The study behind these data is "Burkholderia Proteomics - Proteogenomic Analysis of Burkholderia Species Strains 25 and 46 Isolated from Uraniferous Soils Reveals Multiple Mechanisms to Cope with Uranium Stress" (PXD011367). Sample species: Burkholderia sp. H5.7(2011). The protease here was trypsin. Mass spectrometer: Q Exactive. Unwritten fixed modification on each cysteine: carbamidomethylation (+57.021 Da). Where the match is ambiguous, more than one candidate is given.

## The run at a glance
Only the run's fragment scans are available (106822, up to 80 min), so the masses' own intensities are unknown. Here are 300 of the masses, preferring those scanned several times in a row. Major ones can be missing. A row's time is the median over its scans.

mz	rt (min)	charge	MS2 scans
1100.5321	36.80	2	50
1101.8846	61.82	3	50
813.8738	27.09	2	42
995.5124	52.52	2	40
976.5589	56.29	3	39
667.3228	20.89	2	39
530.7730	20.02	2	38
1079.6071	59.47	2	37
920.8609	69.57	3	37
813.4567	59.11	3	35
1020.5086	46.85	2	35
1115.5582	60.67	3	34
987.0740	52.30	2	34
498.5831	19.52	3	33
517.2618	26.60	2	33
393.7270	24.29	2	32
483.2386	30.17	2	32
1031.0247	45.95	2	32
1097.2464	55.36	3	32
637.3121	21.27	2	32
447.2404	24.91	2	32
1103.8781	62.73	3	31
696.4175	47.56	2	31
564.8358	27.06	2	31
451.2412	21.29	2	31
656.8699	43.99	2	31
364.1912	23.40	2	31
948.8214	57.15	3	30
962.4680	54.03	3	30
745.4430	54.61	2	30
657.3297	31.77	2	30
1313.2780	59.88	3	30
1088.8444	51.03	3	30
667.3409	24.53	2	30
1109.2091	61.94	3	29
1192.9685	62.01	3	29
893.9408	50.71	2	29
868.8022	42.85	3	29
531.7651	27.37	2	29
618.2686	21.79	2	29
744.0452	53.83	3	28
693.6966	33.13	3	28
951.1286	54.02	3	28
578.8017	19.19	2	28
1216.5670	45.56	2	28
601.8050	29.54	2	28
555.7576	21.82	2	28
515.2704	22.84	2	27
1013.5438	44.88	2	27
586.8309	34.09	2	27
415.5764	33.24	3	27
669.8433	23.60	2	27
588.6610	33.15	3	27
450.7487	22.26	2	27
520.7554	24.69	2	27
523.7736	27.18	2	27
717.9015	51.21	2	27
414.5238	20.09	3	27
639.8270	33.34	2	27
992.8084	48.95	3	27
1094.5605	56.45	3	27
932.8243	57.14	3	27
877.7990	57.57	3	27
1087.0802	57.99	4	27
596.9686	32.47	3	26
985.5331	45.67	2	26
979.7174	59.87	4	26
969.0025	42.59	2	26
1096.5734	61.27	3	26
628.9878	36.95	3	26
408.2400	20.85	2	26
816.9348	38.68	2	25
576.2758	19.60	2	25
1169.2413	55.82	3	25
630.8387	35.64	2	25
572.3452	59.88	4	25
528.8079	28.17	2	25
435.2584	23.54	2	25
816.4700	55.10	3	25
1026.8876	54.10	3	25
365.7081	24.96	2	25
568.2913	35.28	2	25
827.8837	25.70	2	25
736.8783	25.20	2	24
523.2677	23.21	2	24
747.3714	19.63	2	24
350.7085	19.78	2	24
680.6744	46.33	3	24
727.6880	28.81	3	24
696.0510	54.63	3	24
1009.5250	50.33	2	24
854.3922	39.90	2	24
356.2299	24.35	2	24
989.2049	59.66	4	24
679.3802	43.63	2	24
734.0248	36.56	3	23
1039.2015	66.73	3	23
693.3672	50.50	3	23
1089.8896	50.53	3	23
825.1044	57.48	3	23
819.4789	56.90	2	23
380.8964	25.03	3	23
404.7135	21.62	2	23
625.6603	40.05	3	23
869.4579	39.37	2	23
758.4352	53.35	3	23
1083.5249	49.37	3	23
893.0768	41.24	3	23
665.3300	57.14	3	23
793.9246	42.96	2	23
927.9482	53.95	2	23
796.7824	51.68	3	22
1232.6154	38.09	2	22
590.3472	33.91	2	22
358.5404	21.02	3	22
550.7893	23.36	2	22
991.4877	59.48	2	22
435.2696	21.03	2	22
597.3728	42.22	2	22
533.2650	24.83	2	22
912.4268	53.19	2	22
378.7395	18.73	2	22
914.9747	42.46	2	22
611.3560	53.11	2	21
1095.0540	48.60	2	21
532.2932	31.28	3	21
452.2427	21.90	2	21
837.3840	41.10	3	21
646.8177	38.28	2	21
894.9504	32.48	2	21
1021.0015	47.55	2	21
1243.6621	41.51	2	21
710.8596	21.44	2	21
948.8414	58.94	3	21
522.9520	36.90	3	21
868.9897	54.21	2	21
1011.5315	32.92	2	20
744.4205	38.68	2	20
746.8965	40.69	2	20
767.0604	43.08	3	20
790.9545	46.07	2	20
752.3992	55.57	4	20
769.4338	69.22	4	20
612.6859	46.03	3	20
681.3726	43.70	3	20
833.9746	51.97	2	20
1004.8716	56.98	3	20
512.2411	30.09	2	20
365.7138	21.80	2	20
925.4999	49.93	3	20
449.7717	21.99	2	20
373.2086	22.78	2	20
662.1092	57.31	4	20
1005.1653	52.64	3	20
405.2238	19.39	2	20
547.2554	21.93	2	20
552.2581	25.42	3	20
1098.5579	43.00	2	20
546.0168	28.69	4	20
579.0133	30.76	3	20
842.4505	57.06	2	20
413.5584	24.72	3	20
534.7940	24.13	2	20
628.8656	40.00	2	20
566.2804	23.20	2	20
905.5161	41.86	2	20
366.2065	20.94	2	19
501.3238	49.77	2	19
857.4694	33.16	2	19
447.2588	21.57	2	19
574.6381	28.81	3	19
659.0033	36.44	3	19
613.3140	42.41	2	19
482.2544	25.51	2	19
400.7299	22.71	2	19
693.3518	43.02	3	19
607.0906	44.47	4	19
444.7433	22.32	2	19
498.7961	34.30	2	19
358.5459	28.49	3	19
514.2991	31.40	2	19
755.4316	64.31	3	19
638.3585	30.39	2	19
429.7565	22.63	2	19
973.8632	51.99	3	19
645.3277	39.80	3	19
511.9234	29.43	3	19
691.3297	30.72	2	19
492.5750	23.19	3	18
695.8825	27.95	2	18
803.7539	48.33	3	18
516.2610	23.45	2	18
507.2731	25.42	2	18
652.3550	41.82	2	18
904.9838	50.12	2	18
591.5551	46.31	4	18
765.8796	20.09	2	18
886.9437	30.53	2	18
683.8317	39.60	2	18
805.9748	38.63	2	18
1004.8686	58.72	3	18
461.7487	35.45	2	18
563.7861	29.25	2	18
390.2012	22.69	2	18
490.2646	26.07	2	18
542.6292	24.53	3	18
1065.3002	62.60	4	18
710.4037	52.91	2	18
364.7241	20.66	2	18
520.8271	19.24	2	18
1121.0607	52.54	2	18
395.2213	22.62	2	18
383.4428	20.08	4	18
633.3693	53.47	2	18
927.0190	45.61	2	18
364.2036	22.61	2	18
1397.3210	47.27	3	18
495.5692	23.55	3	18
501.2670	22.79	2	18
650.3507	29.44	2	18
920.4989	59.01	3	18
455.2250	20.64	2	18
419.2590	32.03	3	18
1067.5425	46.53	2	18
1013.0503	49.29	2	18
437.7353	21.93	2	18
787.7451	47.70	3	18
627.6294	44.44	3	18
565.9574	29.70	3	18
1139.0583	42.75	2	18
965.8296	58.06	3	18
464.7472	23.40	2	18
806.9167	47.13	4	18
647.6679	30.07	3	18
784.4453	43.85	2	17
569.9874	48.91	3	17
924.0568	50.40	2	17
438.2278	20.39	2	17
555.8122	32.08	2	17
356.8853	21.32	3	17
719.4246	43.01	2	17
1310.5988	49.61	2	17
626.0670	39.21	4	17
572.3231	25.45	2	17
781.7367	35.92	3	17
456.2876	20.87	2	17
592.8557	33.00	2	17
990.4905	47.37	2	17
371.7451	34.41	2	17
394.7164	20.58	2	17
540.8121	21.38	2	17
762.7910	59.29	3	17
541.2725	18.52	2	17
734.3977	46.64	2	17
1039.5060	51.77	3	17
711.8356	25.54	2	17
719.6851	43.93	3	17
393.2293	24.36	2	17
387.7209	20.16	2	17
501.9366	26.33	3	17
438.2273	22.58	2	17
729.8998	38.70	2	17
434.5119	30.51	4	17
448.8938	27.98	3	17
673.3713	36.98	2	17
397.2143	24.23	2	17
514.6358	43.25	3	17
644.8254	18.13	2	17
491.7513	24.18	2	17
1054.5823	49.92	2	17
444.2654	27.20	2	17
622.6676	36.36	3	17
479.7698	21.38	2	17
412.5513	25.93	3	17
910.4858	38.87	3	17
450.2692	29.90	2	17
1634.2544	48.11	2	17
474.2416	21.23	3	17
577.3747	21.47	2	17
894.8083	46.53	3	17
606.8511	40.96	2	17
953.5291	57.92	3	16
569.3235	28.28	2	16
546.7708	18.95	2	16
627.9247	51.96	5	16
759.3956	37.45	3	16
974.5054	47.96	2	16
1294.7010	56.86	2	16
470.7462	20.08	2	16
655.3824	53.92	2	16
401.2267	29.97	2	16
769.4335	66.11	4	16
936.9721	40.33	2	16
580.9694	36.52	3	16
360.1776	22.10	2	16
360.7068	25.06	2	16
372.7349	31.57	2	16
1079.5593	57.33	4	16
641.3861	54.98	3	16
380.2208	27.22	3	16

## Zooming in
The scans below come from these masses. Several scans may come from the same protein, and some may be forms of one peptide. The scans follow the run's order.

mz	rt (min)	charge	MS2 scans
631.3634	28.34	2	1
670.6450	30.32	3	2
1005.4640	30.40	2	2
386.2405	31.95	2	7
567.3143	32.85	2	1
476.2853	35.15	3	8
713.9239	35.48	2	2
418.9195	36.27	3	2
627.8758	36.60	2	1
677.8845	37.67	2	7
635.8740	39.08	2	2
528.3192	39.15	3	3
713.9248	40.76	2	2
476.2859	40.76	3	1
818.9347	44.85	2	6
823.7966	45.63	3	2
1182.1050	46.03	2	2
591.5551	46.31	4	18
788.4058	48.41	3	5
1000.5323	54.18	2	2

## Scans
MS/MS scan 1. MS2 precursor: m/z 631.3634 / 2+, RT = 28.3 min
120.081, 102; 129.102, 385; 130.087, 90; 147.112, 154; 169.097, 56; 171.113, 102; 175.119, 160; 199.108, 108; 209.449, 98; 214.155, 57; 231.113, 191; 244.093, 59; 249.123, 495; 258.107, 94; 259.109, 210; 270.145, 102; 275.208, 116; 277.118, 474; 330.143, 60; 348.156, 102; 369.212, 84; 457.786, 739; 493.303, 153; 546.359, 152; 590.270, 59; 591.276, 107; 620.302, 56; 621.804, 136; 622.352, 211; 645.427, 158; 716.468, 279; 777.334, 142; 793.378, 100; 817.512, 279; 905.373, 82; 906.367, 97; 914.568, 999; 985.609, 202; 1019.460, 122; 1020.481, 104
Peptide call: EFAPTAVATVKK - 99%
Fragment annotation:
y1+: 147.112
y2+: 275.208
y5+: 546.359
y6+: 645.427
y7+: 716.468
y8+: 817.512
y9+: 914.568
y9++: 457.786
y10+: 985.609
y10++: 493.303
b2+: 277.118
b3+: 348.156
y1-H2O+: 129.102
y1-NH3+: 130.087
b2-H2O+: 259.109
b3-H2O+: 330.143
a2+: 249.123
precursor-H2O++: 622.352
AP internal: 169.097
AV internal: 171.113
PT internal: 199.108
APT internal: 270.145
PTAV internal: 369.212
imm. F: 120.081

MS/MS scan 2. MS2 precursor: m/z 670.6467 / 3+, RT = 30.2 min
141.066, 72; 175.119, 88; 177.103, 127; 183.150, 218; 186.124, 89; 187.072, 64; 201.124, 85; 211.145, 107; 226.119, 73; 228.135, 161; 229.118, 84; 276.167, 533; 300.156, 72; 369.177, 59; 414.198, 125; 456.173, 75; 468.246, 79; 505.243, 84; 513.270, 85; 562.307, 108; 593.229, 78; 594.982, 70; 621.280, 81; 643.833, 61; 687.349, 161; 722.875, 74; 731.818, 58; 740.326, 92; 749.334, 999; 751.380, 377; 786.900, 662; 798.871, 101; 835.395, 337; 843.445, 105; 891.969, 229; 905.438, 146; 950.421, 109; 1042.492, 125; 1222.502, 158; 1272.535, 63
Peptide call: ADLNVPQDDHGNITEDTR - 99%
Fragment annotation:
y1+: 175.119
y2+: 276.167
y5+: 621.280
y8+: 905.438
y9+: 1042.492
y11+: 1272.535
y13++: 749.334
y14++: 798.871
b2+: 187.072
b3+: 300.156
b4+: 414.198
b5+: 513.270
y13-H2O++: 740.326
b8-H2O+: 835.395
b9-H2O+: 950.421
DL-CO internal: 201.124
PQ internal: 226.119
LN internal: 228.135
DL internal: 229.118
PQDD internal: 456.173
PQDDH internal: 593.229

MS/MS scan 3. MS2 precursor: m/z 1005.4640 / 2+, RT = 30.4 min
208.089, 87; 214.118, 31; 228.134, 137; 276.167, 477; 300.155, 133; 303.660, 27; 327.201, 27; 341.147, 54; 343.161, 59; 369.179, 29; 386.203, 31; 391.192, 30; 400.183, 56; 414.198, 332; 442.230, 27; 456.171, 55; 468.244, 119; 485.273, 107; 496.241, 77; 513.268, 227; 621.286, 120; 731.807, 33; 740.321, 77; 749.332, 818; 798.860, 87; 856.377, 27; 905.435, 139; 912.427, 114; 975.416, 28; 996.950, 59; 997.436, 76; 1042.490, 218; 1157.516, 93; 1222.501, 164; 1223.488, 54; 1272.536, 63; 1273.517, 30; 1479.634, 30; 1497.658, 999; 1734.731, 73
The same neutral mass as scan 2, at another charge and at about the same time. The peaks in common include scan 2's b5+, y2+, y5+, y8+, y9+, y11+, y13++ and y14++.
Peptide call: ADLNVPQDDHGNITEDTR - 99%
Fragment annotation:
y2+: 276.167
y3+: 391.192
y5+: 621.286
y8+: 905.435
y9+: 1042.490
y10+: 1157.516
y11+: 1272.536
y13+: 1497.658
y13++: 749.332
y14++: 798.860
y16++: 912.427
b3+: 300.155
b4+: 414.198
b5+: 513.268
y13-H2O+: 1479.634
y13-H2O++: 740.321
b5-NH3+: 496.241
a4+: 386.203
a5+: 485.273
precursor-NH3++: 996.950
NV internal: 214.118
LN internal: 228.134
LNV internal: 327.201
PQD internal: 341.147
DLN internal: 343.161
DLNV internal: 442.230
PQDD internal: 456.171

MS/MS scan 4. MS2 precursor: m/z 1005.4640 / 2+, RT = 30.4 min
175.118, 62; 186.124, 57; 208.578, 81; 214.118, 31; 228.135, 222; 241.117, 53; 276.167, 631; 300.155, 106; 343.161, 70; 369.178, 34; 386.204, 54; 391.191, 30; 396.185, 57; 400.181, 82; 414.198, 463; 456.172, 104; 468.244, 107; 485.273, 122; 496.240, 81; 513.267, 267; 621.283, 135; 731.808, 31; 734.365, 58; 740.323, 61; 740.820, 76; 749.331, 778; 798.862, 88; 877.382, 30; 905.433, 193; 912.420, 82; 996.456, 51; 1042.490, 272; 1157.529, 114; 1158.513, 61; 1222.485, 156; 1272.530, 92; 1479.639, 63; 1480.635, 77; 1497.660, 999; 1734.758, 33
Same precursor as scan 3 and at about the same time. The peaks in common include scan 3's y3+, y5+, y8+, y9+, y13+, y13++, y14++ and y16++.
Peptide call: ADLNVPQDDHGNITEDTR - 99%
Fragment annotation:
y1+: 175.118
y2+: 276.167
y3+: 391.191
y5+: 621.283
y6+: 734.365
y8+: 905.433
y9+: 1042.490
y13+: 1497.660
y13++: 749.331
y14++: 798.862
y16++: 912.420
b3+: 300.155
b4+: 414.198
b5+: 513.267
b16+: 1734.758
y13-H2O+: 1479.639
y13-NH3+: 1480.635
y13-H2O++: 740.323
y13-NH3++: 740.820
b4-H2O+: 396.185
b5-NH3+: 496.240
a4+: 386.204
a5+: 485.273
precursor-H2O++: 996.456
NV-CO internal: 186.124
NV internal: 214.118
LN internal: 228.135
DLN internal: 343.161
PQDD internal: 456.172

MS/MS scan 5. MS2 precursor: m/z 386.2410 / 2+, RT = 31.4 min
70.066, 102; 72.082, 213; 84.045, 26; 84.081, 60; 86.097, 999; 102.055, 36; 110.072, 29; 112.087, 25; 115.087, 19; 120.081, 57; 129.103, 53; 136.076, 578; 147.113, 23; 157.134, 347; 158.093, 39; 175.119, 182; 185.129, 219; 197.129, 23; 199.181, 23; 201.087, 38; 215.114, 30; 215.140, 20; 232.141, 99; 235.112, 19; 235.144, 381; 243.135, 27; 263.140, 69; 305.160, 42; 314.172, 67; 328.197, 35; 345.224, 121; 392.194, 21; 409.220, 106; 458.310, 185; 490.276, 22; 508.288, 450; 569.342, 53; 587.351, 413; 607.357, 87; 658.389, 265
Peptide call: LAELLGR - 99%
Fragment annotation:
y1+: 175.119
y2+: 232.141
y3+: 345.224
y4+: 458.310
y5+: 587.351
y6+: 658.389
b2+: 185.129
b3+: 314.172
y1-NH3+: 158.093
y2-NH3+: 215.114
y3-NH3+: 328.197
y5-H2O+: 569.342
a2+: 157.134
AE internal: 201.087
EL-CO internal: 215.140
EL internal: 243.135
imm. E-H2O: 84.045
imm. L/I: 86.097
imm. E: 102.055
imm. R-NH3: 112.087

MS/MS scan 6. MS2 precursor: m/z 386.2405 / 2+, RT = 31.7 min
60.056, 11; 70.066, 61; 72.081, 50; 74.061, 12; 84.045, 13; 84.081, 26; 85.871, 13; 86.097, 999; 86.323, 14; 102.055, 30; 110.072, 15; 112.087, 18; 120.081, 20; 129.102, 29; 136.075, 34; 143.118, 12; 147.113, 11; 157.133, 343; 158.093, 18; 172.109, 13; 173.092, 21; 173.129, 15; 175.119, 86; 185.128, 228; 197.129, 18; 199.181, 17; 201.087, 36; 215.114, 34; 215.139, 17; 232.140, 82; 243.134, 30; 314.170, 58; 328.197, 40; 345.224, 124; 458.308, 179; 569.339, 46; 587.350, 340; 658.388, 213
The same precursor as scan 5 and at about the same time. The peaks in common include that scan's b2+, b3+, y1+, y2+, y3+, y4+, y5+ and y6+.
Peptide call: LAELLGR - 99%
Fragment annotation:
y1+: 175.119
y2+: 232.140
y3+: 345.224
y4+: 458.308
y5+: 587.350
y6+: 658.388
b2+: 185.128
b3+: 314.170
y1-NH3+: 158.093
y2-NH3+: 215.114
y3-NH3+: 328.197
y5-H2O+: 569.339
a2+: 157.133
AE-CO internal: 173.092
AE internal: 201.087
EL-CO internal: 215.139
EL internal: 243.134
imm. E-H2O: 84.045
imm. L/I: 86.097
imm. E: 102.055
imm. R-NH3: 112.087

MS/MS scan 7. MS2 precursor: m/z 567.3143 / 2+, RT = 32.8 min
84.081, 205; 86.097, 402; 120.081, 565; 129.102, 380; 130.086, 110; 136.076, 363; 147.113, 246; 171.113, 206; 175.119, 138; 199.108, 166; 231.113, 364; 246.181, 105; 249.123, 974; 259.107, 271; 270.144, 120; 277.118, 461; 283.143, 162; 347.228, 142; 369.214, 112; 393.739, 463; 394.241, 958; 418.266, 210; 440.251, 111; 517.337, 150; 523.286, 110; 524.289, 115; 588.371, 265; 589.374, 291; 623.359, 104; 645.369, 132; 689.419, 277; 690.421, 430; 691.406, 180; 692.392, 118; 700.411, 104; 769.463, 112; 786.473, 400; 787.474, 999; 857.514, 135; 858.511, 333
Against scan 1, this peptide measures about 128.10 Da lighter. Recurring here: scan 1's b2+ and y1+. Shifted by that mass: scan 1's y5+ to 418.266 (y4+ here), y6+ to 517.337 (y5+ here), y7+ to 588.371 (y6+ here), y8+ to 689.419 (y7+ here), y9+ to 786.473 (y8+ here).
Peptide call: EFAPTAVATVK - 99%
Fragment annotation:
y1+: 147.113
y2+: 246.181
y3+: 347.228
y4+: 418.266
y5+: 517.337
y6+: 588.371
y7+: 689.419
y8+: 786.473
y8++: 393.739
y9+: 857.514
b2+: 277.118
y1-H2O+: 129.102
y1-NH3+: 130.086
b2-H2O+: 259.107
a2+: 249.123
AV internal: 171.113
PT internal: 199.108
APT internal: 270.144
PTAV internal: 369.214
PTAVA internal: 440.251
imm. K-NH3: 84.081
imm. F: 120.081

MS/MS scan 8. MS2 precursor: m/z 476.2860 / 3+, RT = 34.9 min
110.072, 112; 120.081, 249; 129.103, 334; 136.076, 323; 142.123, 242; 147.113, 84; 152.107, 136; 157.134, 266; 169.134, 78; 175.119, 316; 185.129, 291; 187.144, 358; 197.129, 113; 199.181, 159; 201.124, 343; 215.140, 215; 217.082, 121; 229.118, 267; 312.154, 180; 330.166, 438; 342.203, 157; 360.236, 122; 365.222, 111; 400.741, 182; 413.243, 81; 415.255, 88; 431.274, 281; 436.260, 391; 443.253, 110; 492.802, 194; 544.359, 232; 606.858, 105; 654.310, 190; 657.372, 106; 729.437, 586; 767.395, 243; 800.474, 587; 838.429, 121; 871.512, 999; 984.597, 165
Peptide call: LTDLIAAGQLAGKR - 99%
Fragment annotation:
y1+: 175.119
y3+: 360.236
y4+: 431.274
y5+: 544.359
y7+: 729.437
y7++: 365.222
y8+: 800.474
y8++: 400.741
y9+: 871.512
y9++: 436.260
y10+: 984.597
y10++: 492.802
y12++: 606.858
b2+: 215.140
b3+: 330.166
b4+: 443.253
b2-H2O+: 197.129
b3-H2O+: 312.154
a2+: 187.144
a4+: 415.255
IA-CO internal: 157.134
IA internal: 185.129
DL-CO internal: 201.124
TD internal: 217.082
DL internal: 229.118
DLI internal: 342.203
DLIA internal: 413.243

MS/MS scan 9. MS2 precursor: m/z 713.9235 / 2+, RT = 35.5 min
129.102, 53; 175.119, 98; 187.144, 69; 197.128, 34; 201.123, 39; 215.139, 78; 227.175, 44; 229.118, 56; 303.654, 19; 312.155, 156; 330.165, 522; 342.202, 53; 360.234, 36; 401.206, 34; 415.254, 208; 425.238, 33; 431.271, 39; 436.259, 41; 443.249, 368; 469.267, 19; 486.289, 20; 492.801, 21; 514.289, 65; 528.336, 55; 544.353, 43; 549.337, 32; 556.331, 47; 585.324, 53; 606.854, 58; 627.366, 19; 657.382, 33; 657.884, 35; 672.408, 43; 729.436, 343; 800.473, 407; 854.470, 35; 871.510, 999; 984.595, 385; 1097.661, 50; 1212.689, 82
Same neutral mass as scan 8, in a different charge state. The peaks in common include scan 8's y5+, y7+, y8+, y9+, y9++, y10+, y10++ and y12++.
Peptide call: LTDLIAAGQLAGKR - 99%
Fragment annotation:
y1+: 175.119
y3+: 360.234
y4+: 431.271
y5+: 544.353
y6+: 672.408
y7+: 729.436
y8+: 800.473
y9+: 871.510
y9++: 436.259
y10+: 984.595
y10++: 492.801
y11+: 1097.661
y11++: 549.337
y12+: 1212.689
y12++: 606.854
y13++: 657.382
b2+: 215.139
b3+: 330.165
b4+: 443.249
b5+: 556.331
b6+: 627.366
y9-NH3+: 854.470
b2-H2O+: 197.128
b3-H2O+: 312.155
b4-H2O+: 425.238
a2+: 187.144
a4+: 415.254
a5+: 528.336
DL-CO internal: 201.123
LI internal: 227.175
DL internal: 229.118
DLI internal: 342.202
y13++ M+1: 657.884

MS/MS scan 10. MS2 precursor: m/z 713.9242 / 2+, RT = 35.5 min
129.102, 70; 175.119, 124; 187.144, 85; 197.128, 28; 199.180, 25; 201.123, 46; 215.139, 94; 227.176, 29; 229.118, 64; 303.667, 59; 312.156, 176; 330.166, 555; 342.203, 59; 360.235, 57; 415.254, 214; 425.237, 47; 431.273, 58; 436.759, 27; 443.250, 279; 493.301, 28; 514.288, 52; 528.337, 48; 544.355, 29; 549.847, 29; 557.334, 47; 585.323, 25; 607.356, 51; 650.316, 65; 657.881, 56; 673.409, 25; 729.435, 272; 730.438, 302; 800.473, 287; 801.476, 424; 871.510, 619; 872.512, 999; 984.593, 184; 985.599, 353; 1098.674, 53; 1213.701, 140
The same precursor as scan 9 and at about the same time. Shared peaks include scan 9's y1+, y3+, y4+, y5+, y7+, y8+, y9+ and y10+.
Peptide call: LTDLIAAGQLAGKR - 99%
Fragment annotation:
y1+: 175.119
y3+: 360.235
y4+: 431.273
y5+: 544.355
y7+: 729.435
y8+: 800.473
y9+: 871.510
y10+: 984.593
b2+: 215.139
b3+: 330.166
b4+: 443.250
b2-H2O+: 197.128
b3-H2O+: 312.156
b4-H2O+: 425.237
a2+: 187.144
a4+: 415.254
LI-CO internal: 199.180
DL-CO internal: 201.123
LI internal: 227.176
DL internal: 229.118
DLI internal: 342.203

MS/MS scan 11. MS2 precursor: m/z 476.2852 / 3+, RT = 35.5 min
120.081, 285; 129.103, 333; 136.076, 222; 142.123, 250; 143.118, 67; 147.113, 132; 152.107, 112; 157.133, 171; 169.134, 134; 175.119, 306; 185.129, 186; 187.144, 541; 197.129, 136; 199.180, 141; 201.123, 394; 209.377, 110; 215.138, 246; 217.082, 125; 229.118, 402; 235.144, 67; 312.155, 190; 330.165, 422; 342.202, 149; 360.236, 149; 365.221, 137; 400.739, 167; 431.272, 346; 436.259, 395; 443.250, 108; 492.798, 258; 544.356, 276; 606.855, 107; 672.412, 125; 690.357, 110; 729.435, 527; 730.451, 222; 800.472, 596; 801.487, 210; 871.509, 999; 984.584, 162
The same neutral mass as scan 10, at another charge and at about the same time. The peaks in common include that scan's y1+, y3+, y4+, y5+, y7+, y8+, y9+ and y10+.
Peptide call: LTDLIAAGQLAGKR - 99%
Fragment annotation:
y1+: 175.119
y3+: 360.236
y4+: 431.272
y5+: 544.356
y6+: 672.412
y7+: 729.435
y7++: 365.221
y8+: 800.472
y8++: 400.739
y9+: 871.509
y9++: 436.259
y10+: 984.584
y10++: 492.798
y12++: 606.855
b2+: 215.138
b3+: 330.165
b4+: 443.250
b2-H2O+: 197.129
b3-H2O+: 312.155
a2+: 187.144
IA-CO internal: 157.133
IA internal: 185.129
DL-CO internal: 201.123
TD internal: 217.082
DL internal: 229.118
DLI internal: 342.202

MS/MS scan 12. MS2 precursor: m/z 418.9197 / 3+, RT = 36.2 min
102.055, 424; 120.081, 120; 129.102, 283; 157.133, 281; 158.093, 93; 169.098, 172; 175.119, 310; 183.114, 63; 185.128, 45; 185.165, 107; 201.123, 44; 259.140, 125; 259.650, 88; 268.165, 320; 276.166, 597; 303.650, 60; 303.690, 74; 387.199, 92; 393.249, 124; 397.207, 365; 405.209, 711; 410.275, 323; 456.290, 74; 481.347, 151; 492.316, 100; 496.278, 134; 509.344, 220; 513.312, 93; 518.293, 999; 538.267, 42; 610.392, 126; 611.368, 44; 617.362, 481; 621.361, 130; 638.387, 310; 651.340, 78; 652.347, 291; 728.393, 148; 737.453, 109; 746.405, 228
Peptide call: KLPAVEVLETR - 99%
Fragment annotation:
y1+: 175.119
y2+: 276.166
y3+: 405.209
y4+: 518.293
y4++: 259.650
y5+: 617.362
y6+: 746.405
b4+: 410.275
b5+: 509.344
b6+: 638.387
b7+: 737.453
y1-NH3+: 158.093
y2-NH3+: 259.140
y3-H2O+: 387.199
y6-H2O+: 728.393
b4-NH3+: 393.249
b5-NH3+: 492.316
b6-NH3+: 621.361
a5+: 481.347
a6+: 610.392
PA internal: 169.098
PAV internal: 268.165
PAVE internal: 397.207
PAVEV internal: 496.278
imm. E: 102.055

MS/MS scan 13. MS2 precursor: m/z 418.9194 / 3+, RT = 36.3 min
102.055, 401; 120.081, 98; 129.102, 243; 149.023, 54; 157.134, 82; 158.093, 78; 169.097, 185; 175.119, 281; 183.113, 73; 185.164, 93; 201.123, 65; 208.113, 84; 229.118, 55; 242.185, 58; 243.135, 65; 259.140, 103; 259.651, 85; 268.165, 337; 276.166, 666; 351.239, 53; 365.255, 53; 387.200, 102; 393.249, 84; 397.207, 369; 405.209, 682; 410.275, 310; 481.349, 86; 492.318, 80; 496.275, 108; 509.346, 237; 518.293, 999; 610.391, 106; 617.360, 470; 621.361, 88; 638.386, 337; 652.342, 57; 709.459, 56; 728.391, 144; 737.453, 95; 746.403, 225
Same precursor as scan 12 and at about the same time. Recurring here: that scan's b7+, y1+, y2+, y3+, y4+, y4++, y5+ and y6+.
Peptide call: KLPAVEVLETR - 99%
Fragment annotation:
y1+: 175.119
y2+: 276.166
y3+: 405.209
y4+: 518.293
y4++: 259.651
y5+: 617.360
y6+: 746.403
b2+: 242.185
b4+: 410.275
b5+: 509.346
b6+: 638.386
b7+: 737.453
y1-NH3+: 158.093
y2-NH3+: 259.140
y3-H2O+: 387.200
y6-H2O+: 728.391
b4-NH3+: 393.249
b5-NH3+: 492.318
b6-NH3+: 621.361
a5+: 481.349
a6+: 610.391
a7+: 709.459
PA internal: 169.097
VE-CO internal: 201.123
VE internal: 229.118
LE internal: 243.135
PAV internal: 268.165
PAVE internal: 397.207
PAVEV internal: 496.275
imm. E: 102.055

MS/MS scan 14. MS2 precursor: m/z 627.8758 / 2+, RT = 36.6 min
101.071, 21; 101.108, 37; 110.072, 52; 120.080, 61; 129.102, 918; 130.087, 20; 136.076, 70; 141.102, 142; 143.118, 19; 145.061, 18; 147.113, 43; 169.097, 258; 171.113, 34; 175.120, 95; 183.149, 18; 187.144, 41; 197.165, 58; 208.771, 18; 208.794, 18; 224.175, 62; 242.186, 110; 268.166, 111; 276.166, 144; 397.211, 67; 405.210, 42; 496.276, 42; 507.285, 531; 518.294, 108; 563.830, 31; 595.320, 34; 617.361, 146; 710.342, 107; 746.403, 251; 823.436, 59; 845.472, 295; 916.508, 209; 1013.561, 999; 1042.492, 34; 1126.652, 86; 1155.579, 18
The same neutral mass as scan 12, at another charge and at about the same time. Shared peaks include that scan's y1+, y2+, y3+, y4+, y5+ and y6+.
Peptide call: KLPAVEVLETR - 99%
Fragment annotation:
y1+: 175.120
y2+: 276.166
y3+: 405.210
y4+: 518.294
y5+: 617.361
y6+: 746.403
y7+: 845.472
y8+: 916.508
y9+: 1013.561
y9++: 507.285
y10+: 1126.652
y10++: 563.830
b2+: 242.186
b2-H2O+: 224.175
a1+: 101.108
PA-CO internal: 141.102
AV-CO internal: 143.118
PA internal: 169.097
AV internal: 171.113
PAV internal: 268.166
PAVE internal: 397.211
PAVEV internal: 496.276

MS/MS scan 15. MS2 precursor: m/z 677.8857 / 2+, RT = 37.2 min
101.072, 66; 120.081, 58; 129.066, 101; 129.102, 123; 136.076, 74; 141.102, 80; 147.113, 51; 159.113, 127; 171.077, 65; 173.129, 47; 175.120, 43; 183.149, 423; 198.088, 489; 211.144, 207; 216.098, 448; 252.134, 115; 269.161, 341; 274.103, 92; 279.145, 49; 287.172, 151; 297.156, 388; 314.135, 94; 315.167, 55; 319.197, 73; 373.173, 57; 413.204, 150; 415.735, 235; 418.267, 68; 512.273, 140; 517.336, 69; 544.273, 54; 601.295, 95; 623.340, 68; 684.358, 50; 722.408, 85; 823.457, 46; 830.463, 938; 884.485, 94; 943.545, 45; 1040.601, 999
Peptide call: GASVPIPTDVVTAK - 99%
Fragment annotation:
y1+: 147.113
y3+: 319.197
y4+: 418.267
y5+: 517.336
y8+: 830.463
y8++: 415.735
y9+: 943.545
y10+: 1040.601
b2+: 129.066
b3+: 216.098
b4+: 315.167
y1-H2O+: 129.102
b3-H2O+: 198.088
b4-H2O+: 297.156
a2+: 101.072
a4+: 287.172
PI-CO internal: 183.149
PI internal: 211.144
PTD internal: 314.135
PTDV internal: 413.204
PTDVV internal: 512.273
PIPTDV internal: 623.340

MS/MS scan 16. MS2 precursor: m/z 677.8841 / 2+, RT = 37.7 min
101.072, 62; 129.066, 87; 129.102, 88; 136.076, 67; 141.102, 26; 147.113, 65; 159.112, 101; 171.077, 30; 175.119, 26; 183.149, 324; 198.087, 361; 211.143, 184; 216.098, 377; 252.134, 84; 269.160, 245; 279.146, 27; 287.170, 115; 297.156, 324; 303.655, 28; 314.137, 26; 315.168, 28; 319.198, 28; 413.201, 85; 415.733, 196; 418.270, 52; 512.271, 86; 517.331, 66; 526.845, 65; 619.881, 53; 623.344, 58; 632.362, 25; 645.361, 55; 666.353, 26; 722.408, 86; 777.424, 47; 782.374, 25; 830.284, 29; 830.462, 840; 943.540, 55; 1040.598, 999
The same precursor as scan 15. Shared peaks include that scan's y1+, y3+, y4+, y5+, y8+, y8++, y9+ and y10+.
Peptide call: GASVPIPTDVVTAK - 99%
Fragment annotation:
y1+: 147.113
y3+: 319.198
y4+: 418.270
y5+: 517.331
y6+: 632.362
y8+: 830.462
y8++: 415.733
y9+: 943.540
y10+: 1040.598
b2+: 129.066
b3+: 216.098
b4+: 315.168
y1-H2O+: 129.102
b3-H2O+: 198.087
b4-H2O+: 297.156
a2+: 101.072
a4+: 287.170
PI-CO internal: 183.149
PI internal: 211.143
PTD internal: 314.137
PTDV internal: 413.201
PTDVV internal: 512.271
PIPTDV internal: 623.344

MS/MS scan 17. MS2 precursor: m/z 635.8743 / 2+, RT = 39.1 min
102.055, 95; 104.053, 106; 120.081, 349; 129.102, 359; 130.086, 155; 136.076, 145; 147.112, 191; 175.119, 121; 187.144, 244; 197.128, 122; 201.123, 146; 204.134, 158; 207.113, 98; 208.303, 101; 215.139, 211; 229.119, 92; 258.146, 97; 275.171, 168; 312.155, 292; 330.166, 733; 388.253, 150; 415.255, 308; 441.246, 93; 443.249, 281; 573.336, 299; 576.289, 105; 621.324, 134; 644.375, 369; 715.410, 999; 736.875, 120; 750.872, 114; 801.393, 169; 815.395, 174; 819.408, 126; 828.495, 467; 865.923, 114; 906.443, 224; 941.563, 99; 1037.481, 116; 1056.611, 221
Against scan 9, this peptide measures about 156.10 Da lighter. Shared peaks include scan 9's b2+, b3+ and b4+. Shifted by that mass: that scan's y3+ to 204.134 (y2+ here), y4+ to 275.171 (y3+ here), y5+ to 388.253 (y4+ here), y7+ to 573.336 (y6+ here), y8+ to 644.375 (y7+ here).
Peptide call: LTDLIAAGQLAGK - 99%
Fragment annotation:
y1+: 147.112
y2+: 204.134
y3+: 275.171
y4+: 388.253
y6+: 573.336
y7+: 644.375
y8+: 715.410
y9+: 828.495
y11+: 1056.611
b2+: 215.139
b3+: 330.166
b4+: 443.249
y1-H2O+: 129.102
y1-NH3+: 130.086
y3-NH3+: 258.146
b2-H2O+: 197.128
b3-H2O+: 312.155
a2+: 187.144
a4+: 415.255
DL-CO internal: 201.123
DL internal: 229.119

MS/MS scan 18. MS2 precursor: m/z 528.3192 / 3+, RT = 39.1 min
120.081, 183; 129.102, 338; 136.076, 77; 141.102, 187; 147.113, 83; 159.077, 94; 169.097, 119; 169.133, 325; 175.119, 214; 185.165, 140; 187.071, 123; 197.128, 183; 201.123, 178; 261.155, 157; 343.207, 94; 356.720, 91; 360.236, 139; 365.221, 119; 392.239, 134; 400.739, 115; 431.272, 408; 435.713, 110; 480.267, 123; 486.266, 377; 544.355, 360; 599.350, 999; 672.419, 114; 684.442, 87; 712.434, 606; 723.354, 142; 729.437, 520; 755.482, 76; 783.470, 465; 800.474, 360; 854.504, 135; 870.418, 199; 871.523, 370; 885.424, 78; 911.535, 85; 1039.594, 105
Compared with scan 8, this peptide measures about 156.10 Da heavier. Recurring here: scan 8's y1+, y3+, y4+, y5+, y7+, y7++, y8+ and y8++. Shifted by that mass: that scan's b3+ to 486.266 (b4+ here), b4+ to 599.350 (b5+ here).
Peptide call: RLTDLIAAGQLAGKR - 99%
Fragment annotation:
y1+: 175.119
y3+: 360.236
y4+: 431.272
y5+: 544.355
y6+: 672.419
y7+: 729.437
y7++: 365.221
y8+: 800.474
y8++: 400.739
b4+: 486.266
b5+: 599.350
b6+: 712.434
b6++: 356.720
b7+: 783.470
b7++: 392.239
b8+: 854.504
b9+: 911.535
b10+: 1039.594
y3-NH3+: 343.207
a6+: 684.442

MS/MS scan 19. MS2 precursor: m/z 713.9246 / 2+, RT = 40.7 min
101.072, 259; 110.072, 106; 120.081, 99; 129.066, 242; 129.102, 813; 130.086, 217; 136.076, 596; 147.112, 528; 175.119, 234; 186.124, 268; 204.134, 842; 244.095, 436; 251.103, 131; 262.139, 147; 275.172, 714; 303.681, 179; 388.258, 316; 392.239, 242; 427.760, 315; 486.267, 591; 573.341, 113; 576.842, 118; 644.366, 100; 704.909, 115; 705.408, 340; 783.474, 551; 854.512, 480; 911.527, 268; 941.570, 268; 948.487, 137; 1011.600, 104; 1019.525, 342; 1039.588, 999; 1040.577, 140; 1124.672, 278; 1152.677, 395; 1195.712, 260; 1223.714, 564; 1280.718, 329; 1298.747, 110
Relative to scan 17, the neutral mass is about 156.10 Da heavier. Recurring here: that scan's y1+, y2+, y3+, y4+, y6+ and y7+. Shifted by that mass: that scan's b3+ to 486.267 (b4+ here).
Peptide call: RLTDLIAAGQLAGK - 99%
Fragment annotation:
y1+: 147.112
y2+: 204.134
y3+: 275.172
y4+: 388.258
y6+: 573.341
y7+: 644.366
y10+: 941.570
b4+: 486.267
b7+: 783.474
b7++: 392.239
b8+: 854.512
b8++: 427.760
b9+: 911.527
b10+: 1039.588
b11+: 1152.677
b11++: 576.842
b12+: 1223.714
b13+: 1280.718
y1-H2O+: 129.102
y1-NH3+: 130.086
y2-H2O+: 186.124
a10+: 1011.600
a11+: 1124.672
a12+: 1195.712
precursor-H2O++: 704.909
precursor-NH3++: 705.408
AG internal: 129.066
imm. Q: 101.072

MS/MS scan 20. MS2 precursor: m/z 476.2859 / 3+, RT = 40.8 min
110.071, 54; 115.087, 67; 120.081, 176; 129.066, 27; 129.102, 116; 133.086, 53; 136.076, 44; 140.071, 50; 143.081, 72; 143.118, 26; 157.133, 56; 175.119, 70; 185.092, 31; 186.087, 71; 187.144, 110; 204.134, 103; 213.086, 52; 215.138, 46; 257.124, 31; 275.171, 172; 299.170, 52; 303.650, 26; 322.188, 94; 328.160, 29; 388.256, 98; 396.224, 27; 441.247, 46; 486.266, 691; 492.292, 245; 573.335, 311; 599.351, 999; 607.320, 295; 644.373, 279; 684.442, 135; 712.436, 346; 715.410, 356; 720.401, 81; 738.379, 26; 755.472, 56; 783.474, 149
Same neutral mass as scan 19, at another charge and at about the same time. The peaks in common include that scan's b4+, b7+, y2+, y3+, y4+, y6+ and y7+.
Peptide call: RLTDLIAAGQLAGK - 99%
Fragment annotation:
y2+: 204.134
y3+: 275.171
y4+: 388.256
y6+: 573.335
y7+: 644.373
y8+: 715.410
b4+: 486.266
b5+: 599.351
b6+: 712.436
b7+: 783.474
y1-H2O+: 129.102
a6+: 684.442
AA-CO internal: 115.087
AG internal: 129.066
AA internal: 143.081
GQ internal: 186.087
LT-CO internal: 187.144
LT internal: 215.138
AGQ internal: 257.124
GQL internal: 299.170
AAGQ internal: 328.160

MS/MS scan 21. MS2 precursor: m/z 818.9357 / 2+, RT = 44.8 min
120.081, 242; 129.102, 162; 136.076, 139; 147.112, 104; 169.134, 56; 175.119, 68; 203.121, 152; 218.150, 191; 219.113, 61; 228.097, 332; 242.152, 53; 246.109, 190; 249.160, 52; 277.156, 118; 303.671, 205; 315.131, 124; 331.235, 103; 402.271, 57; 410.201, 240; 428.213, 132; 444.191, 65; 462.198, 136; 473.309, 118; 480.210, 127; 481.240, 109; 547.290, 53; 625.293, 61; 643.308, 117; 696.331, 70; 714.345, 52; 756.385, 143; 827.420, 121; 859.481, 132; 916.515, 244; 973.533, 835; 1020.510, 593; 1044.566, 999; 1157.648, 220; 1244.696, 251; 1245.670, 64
Peptide call: SSAFSIAGGGDTLAAIAK - 99%
Fragment annotation:
y1+: 147.112
y2+: 218.150
y3+: 331.235
y4+: 402.271
y5+: 473.309
y9+: 859.481
y10+: 916.515
y11+: 973.533
y12+: 1044.566
y13+: 1157.648
y14+: 1244.696
b3+: 246.109
b5+: 480.210
y1-H2O+: 129.102
b3-H2O+: 228.097
b5-H2O+: 462.198
AF internal: 219.113
IAG internal: 242.152
imm. F: 120.081

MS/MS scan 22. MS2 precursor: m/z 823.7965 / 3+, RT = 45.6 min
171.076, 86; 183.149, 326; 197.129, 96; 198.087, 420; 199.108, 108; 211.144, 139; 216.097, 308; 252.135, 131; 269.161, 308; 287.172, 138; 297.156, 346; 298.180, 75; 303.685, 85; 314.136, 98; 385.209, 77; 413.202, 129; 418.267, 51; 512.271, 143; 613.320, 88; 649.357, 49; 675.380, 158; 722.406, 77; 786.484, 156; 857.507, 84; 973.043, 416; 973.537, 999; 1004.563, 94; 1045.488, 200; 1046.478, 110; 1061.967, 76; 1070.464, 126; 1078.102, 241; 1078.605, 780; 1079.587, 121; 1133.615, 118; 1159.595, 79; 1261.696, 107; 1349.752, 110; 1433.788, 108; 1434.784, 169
Relative to scan 15, this peptide measures about 1114.61 Da heavier. Shared peaks include scan 15's b3+. Shifted by that mass, divided by the ion's charge: scan 15's y1+ to 1261.696 (y12+ here), y3+ to 1433.788 (y14+ here), y8++ to 973.043 (y19++ here).
Peptide call: GASVPIPTDVVTAKEFAPTAVATVK - 90%
Fragment annotation:
y4+: 418.267
y8+: 786.484
y9+: 857.507
y10+: 1004.563
y11+: 1133.615
y12+: 1261.696
y14+: 1433.788
y19++: 973.043
y21++: 1078.102
b3+: 216.097
b3-H2O+: 198.087
b4-H2O+: 297.156
PTD internal: 314.136
PTDV internal: 413.202
PTDVV internal: 512.271
PTDVVT internal: 613.320
y14+ M+1: 1434.784

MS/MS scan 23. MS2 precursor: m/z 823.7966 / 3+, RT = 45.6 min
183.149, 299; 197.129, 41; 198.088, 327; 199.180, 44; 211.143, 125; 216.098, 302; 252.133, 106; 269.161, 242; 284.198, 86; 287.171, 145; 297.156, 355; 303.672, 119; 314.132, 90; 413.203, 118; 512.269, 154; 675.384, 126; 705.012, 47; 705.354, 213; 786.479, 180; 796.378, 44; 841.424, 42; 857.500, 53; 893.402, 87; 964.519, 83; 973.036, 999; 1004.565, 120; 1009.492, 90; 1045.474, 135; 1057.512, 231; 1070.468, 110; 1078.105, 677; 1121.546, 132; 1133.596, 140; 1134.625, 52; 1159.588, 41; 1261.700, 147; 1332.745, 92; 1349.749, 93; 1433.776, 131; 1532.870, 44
Same precursor as scan 22 and at about the same time. Shared peaks include that scan's b3+, y8+, y9+, y10+, y12+, y14+, y19++ and y21++.
Peptide call: GASVPIPTDVVTAKEFAPTAVATVK - 90%
Fragment annotation:
y8+: 786.479
y9+: 857.500
y10+: 1004.565
y12+: 1261.700
y13+: 1332.745
y14+: 1433.776
y15+: 1532.870
y19++: 973.036
y21++: 1078.105
b3+: 216.098
y19-NH3++: 964.519
b3-H2O+: 198.088
b4-H2O+: 297.156
PI-CO internal: 183.149
VP internal: 197.129
PI internal: 211.143
PTD internal: 314.132
PTDV internal: 413.203
PTDVV internal: 512.269

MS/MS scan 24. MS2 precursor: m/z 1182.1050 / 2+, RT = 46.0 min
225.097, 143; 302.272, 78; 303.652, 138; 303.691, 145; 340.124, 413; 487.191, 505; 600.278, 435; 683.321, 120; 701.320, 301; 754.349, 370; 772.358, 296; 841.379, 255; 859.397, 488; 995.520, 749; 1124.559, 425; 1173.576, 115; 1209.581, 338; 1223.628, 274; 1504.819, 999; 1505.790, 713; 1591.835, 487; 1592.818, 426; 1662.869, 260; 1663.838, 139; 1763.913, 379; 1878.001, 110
Peptide call: SHDFLTASPLAVEPSTGEVHLR - 90%
Fragment annotation:
y9+: 995.520
y10+: 1124.559
y11+: 1223.628
y14+: 1504.819
y15+: 1591.835
y16+: 1662.869
y17+: 1763.913
b2+: 225.097
b3+: 340.124
b4+: 487.191
b5+: 600.278
b6+: 701.320
b7+: 772.358
b8+: 859.397
b7-H2O+: 754.349
b8-H2O+: 841.379
precursor-NH3++: 1173.576

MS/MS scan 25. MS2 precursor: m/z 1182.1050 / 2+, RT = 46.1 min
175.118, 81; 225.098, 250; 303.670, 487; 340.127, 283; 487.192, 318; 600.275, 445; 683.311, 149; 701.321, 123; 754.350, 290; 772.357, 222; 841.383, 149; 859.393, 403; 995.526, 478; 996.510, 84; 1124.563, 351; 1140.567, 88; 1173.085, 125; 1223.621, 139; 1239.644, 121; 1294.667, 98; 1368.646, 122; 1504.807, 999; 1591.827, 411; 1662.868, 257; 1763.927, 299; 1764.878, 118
Same precursor as scan 24 and at about the same time. The peaks in common include scan 24's b8+, y9+, y10+, y11+, y14+, y15+, y16+ and y17+.
Peptide call: SHDFLTASPLAVEPSTGEVHLR - 99%
Fragment annotation:
y1+: 175.118
y9+: 995.526
y10+: 1124.563
y11+: 1223.621
y12+: 1294.667
y14+: 1504.807
y15+: 1591.827
y16+: 1662.868
y17+: 1763.927
b2+: 225.098
b3+: 340.127
b4+: 487.192
b5+: 600.275
b6+: 701.321
b7+: 772.357
b8+: 859.393
b11+: 1140.567
b12+: 1239.644
b6-H2O+: 683.311
b7-H2O+: 754.350
b8-H2O+: 841.383
precursor-H2O++: 1173.085

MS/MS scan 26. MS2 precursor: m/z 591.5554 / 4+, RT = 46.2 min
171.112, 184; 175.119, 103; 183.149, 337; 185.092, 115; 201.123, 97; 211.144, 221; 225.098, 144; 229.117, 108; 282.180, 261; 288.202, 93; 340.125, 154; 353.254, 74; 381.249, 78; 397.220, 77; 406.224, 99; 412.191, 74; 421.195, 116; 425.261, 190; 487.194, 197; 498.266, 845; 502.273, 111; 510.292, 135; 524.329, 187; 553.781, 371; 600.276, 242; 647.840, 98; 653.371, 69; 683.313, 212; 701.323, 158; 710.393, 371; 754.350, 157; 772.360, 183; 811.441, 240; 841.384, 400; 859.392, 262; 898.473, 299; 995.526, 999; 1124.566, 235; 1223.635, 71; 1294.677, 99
Same neutral mass as scan 24, in a different charge state and at about the same time. Recurring here: scan 24's b4+, b5+, b6+, b7+, b8+, y9+, y10+ and y11+.
Peptide call: SHDFLTASPLAVEPSTGEVHLR - 99%
Fragment annotation:
y1+: 175.119
y2+: 288.202
y3+: 425.261
y4+: 524.329
y5+: 653.371
y6+: 710.393
y7+: 811.441
y7++: 406.224
y8+: 898.473
y9+: 995.526
y9++: 498.266
y10+: 1124.566
y11+: 1223.635
y12+: 1294.677
y12++: 647.840
y14+++: 502.273
b2+: 225.098
b3+: 340.125
b4+: 487.194
b5+: 600.276
b6+: 701.323
b7+: 772.360
b8+: 859.392
y7-H2O++: 397.220
y10-H2O++: 553.781
b6-H2O+: 683.313
b7-H2O+: 754.350
b8-H2O+: 841.384
b8-H2O++: 421.195
AV internal: 171.112
PL-CO internal: 183.149
SP internal: 185.092
VE-CO internal: 201.123
PL internal: 211.144
VE internal: 229.117
PLA internal: 282.180
PLAV internal: 381.249
PLAVE internal: 510.292

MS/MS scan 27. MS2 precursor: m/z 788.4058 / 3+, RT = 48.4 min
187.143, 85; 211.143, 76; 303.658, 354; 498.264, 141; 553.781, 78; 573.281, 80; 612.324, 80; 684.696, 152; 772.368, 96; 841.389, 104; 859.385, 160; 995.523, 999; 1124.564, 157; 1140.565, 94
Same neutral mass as scan 24, in a different charge state, but 2 min later. Shared peaks include that scan's b7+, b8+, y9+ and y10+.
Peptide call: SHDFLTASPLAVEPSTGEVHLR - 60%
Fragment annotation:
y9+: 995.523
y9++: 498.264
y10+: 1124.564
y11++: 612.324
b7+: 772.368
b8+: 859.385
b11+: 1140.565
y10-H2O++: 553.781
b8-H2O+: 841.389
PL internal: 211.143

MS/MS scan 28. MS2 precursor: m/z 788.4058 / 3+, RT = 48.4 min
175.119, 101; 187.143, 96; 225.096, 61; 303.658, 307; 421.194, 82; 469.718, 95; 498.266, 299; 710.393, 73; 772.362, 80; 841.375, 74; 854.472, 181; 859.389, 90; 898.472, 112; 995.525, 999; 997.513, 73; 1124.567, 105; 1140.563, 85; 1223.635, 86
The same neutral mass as scan 24, at another charge, but 2 min later. The peaks in common include scan 24's b2+, b7+, b8+, y9+, y10+ and y11+.
Peptide call: SHDFLTASPLAVEPSTGEVHLR - 90%
Fragment annotation:
y1+: 175.119
y6+: 710.393
y8+: 898.472
y9+: 995.525
y9++: 498.266
y10+: 1124.567
y11+: 1223.635
b2+: 225.096
b7+: 772.362
b8+: 859.389
b11+: 1140.563
b8-H2O+: 841.375
b8-H2O++: 421.194
b9-H2O++: 469.718

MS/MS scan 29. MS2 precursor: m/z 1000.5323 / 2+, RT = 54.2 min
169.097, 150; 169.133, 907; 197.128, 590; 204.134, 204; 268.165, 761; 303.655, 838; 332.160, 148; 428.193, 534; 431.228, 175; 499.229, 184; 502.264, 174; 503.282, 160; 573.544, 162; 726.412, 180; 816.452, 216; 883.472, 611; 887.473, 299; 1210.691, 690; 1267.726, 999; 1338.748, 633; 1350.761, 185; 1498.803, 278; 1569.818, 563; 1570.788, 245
Peptide call: YAPVACAGPLLAAELDALGK - 99%
Fragment annotation:
y2+: 204.134
y5+: 503.282
y8+: 816.452
y9+: 887.473
y12+: 1210.691
y13+: 1267.726
y14+: 1338.748
y15+: 1498.803
y16+: 1569.818
y18++: 883.472
b3+: 332.160
b4+: 431.228
b5+: 502.264
AP internal: 169.097
PV-CO internal: 169.133
PV internal: 197.128
APV internal: 268.165
PVAC internal: 428.193
PVACA internal: 499.229

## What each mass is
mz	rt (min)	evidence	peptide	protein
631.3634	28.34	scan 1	EFAPTAVATVKK	pgk
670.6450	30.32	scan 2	ADLNVPQDDHGNITEDTR	pgk
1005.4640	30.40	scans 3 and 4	ADLNVPQDDHGNITEDTR	pgk
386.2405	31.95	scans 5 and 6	LAELLGR	pgk
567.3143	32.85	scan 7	EFAPTAVATVK	pgk
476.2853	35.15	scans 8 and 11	LTDLIAAGQLAGKR	pgk
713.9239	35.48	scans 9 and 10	LTDLIAAGQLAGKR	pgk
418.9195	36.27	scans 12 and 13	KLPAVEVLETR	pgk
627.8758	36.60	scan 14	KLPAVEVLETR	pgk
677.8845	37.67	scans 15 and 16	GASVPIPTDVVTAK	pgk
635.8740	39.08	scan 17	LTDLIAAGQLAGK	pgk
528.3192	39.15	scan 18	RLTDLIAAGQLAGKR	pgk
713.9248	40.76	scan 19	RLTDLIAAGQLAGK	pgk
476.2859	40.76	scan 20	RLTDLIAAGQLAGK	pgk
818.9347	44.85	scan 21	SSAFSIAGGGDTLAAIAK	pgk
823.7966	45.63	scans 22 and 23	GASVPIPTDVVTAKEFAPTAVATVK	pgk
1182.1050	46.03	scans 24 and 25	SHDFLTASPLAVEPSTGEVHLR	rpmF
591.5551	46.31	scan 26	SHDFLTASPLAVEPSTGEVHLR	rpmF
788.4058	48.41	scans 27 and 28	SHDFLTASPLAVEPSTGEVHLR	rpmF
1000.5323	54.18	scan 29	YAPVACAGPLLAAELDALGK	pgk

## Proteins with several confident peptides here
- Scans 1, 2, 3, 4, 5, 6, 7, 8, 9, 10, 11, 12, 13, 14, 15, 16, 17, 18, 19, 20, 21, 22, 23 and 29: 13 peptides of Phosphoglycerate kinase (pgk, A0AB73FTK0, Burkholderia ubonensis). These scans cover residues 6-20, 25-42, 87-93, 164-183, 260-285, 344-361 and 386-396 of its 398 residues.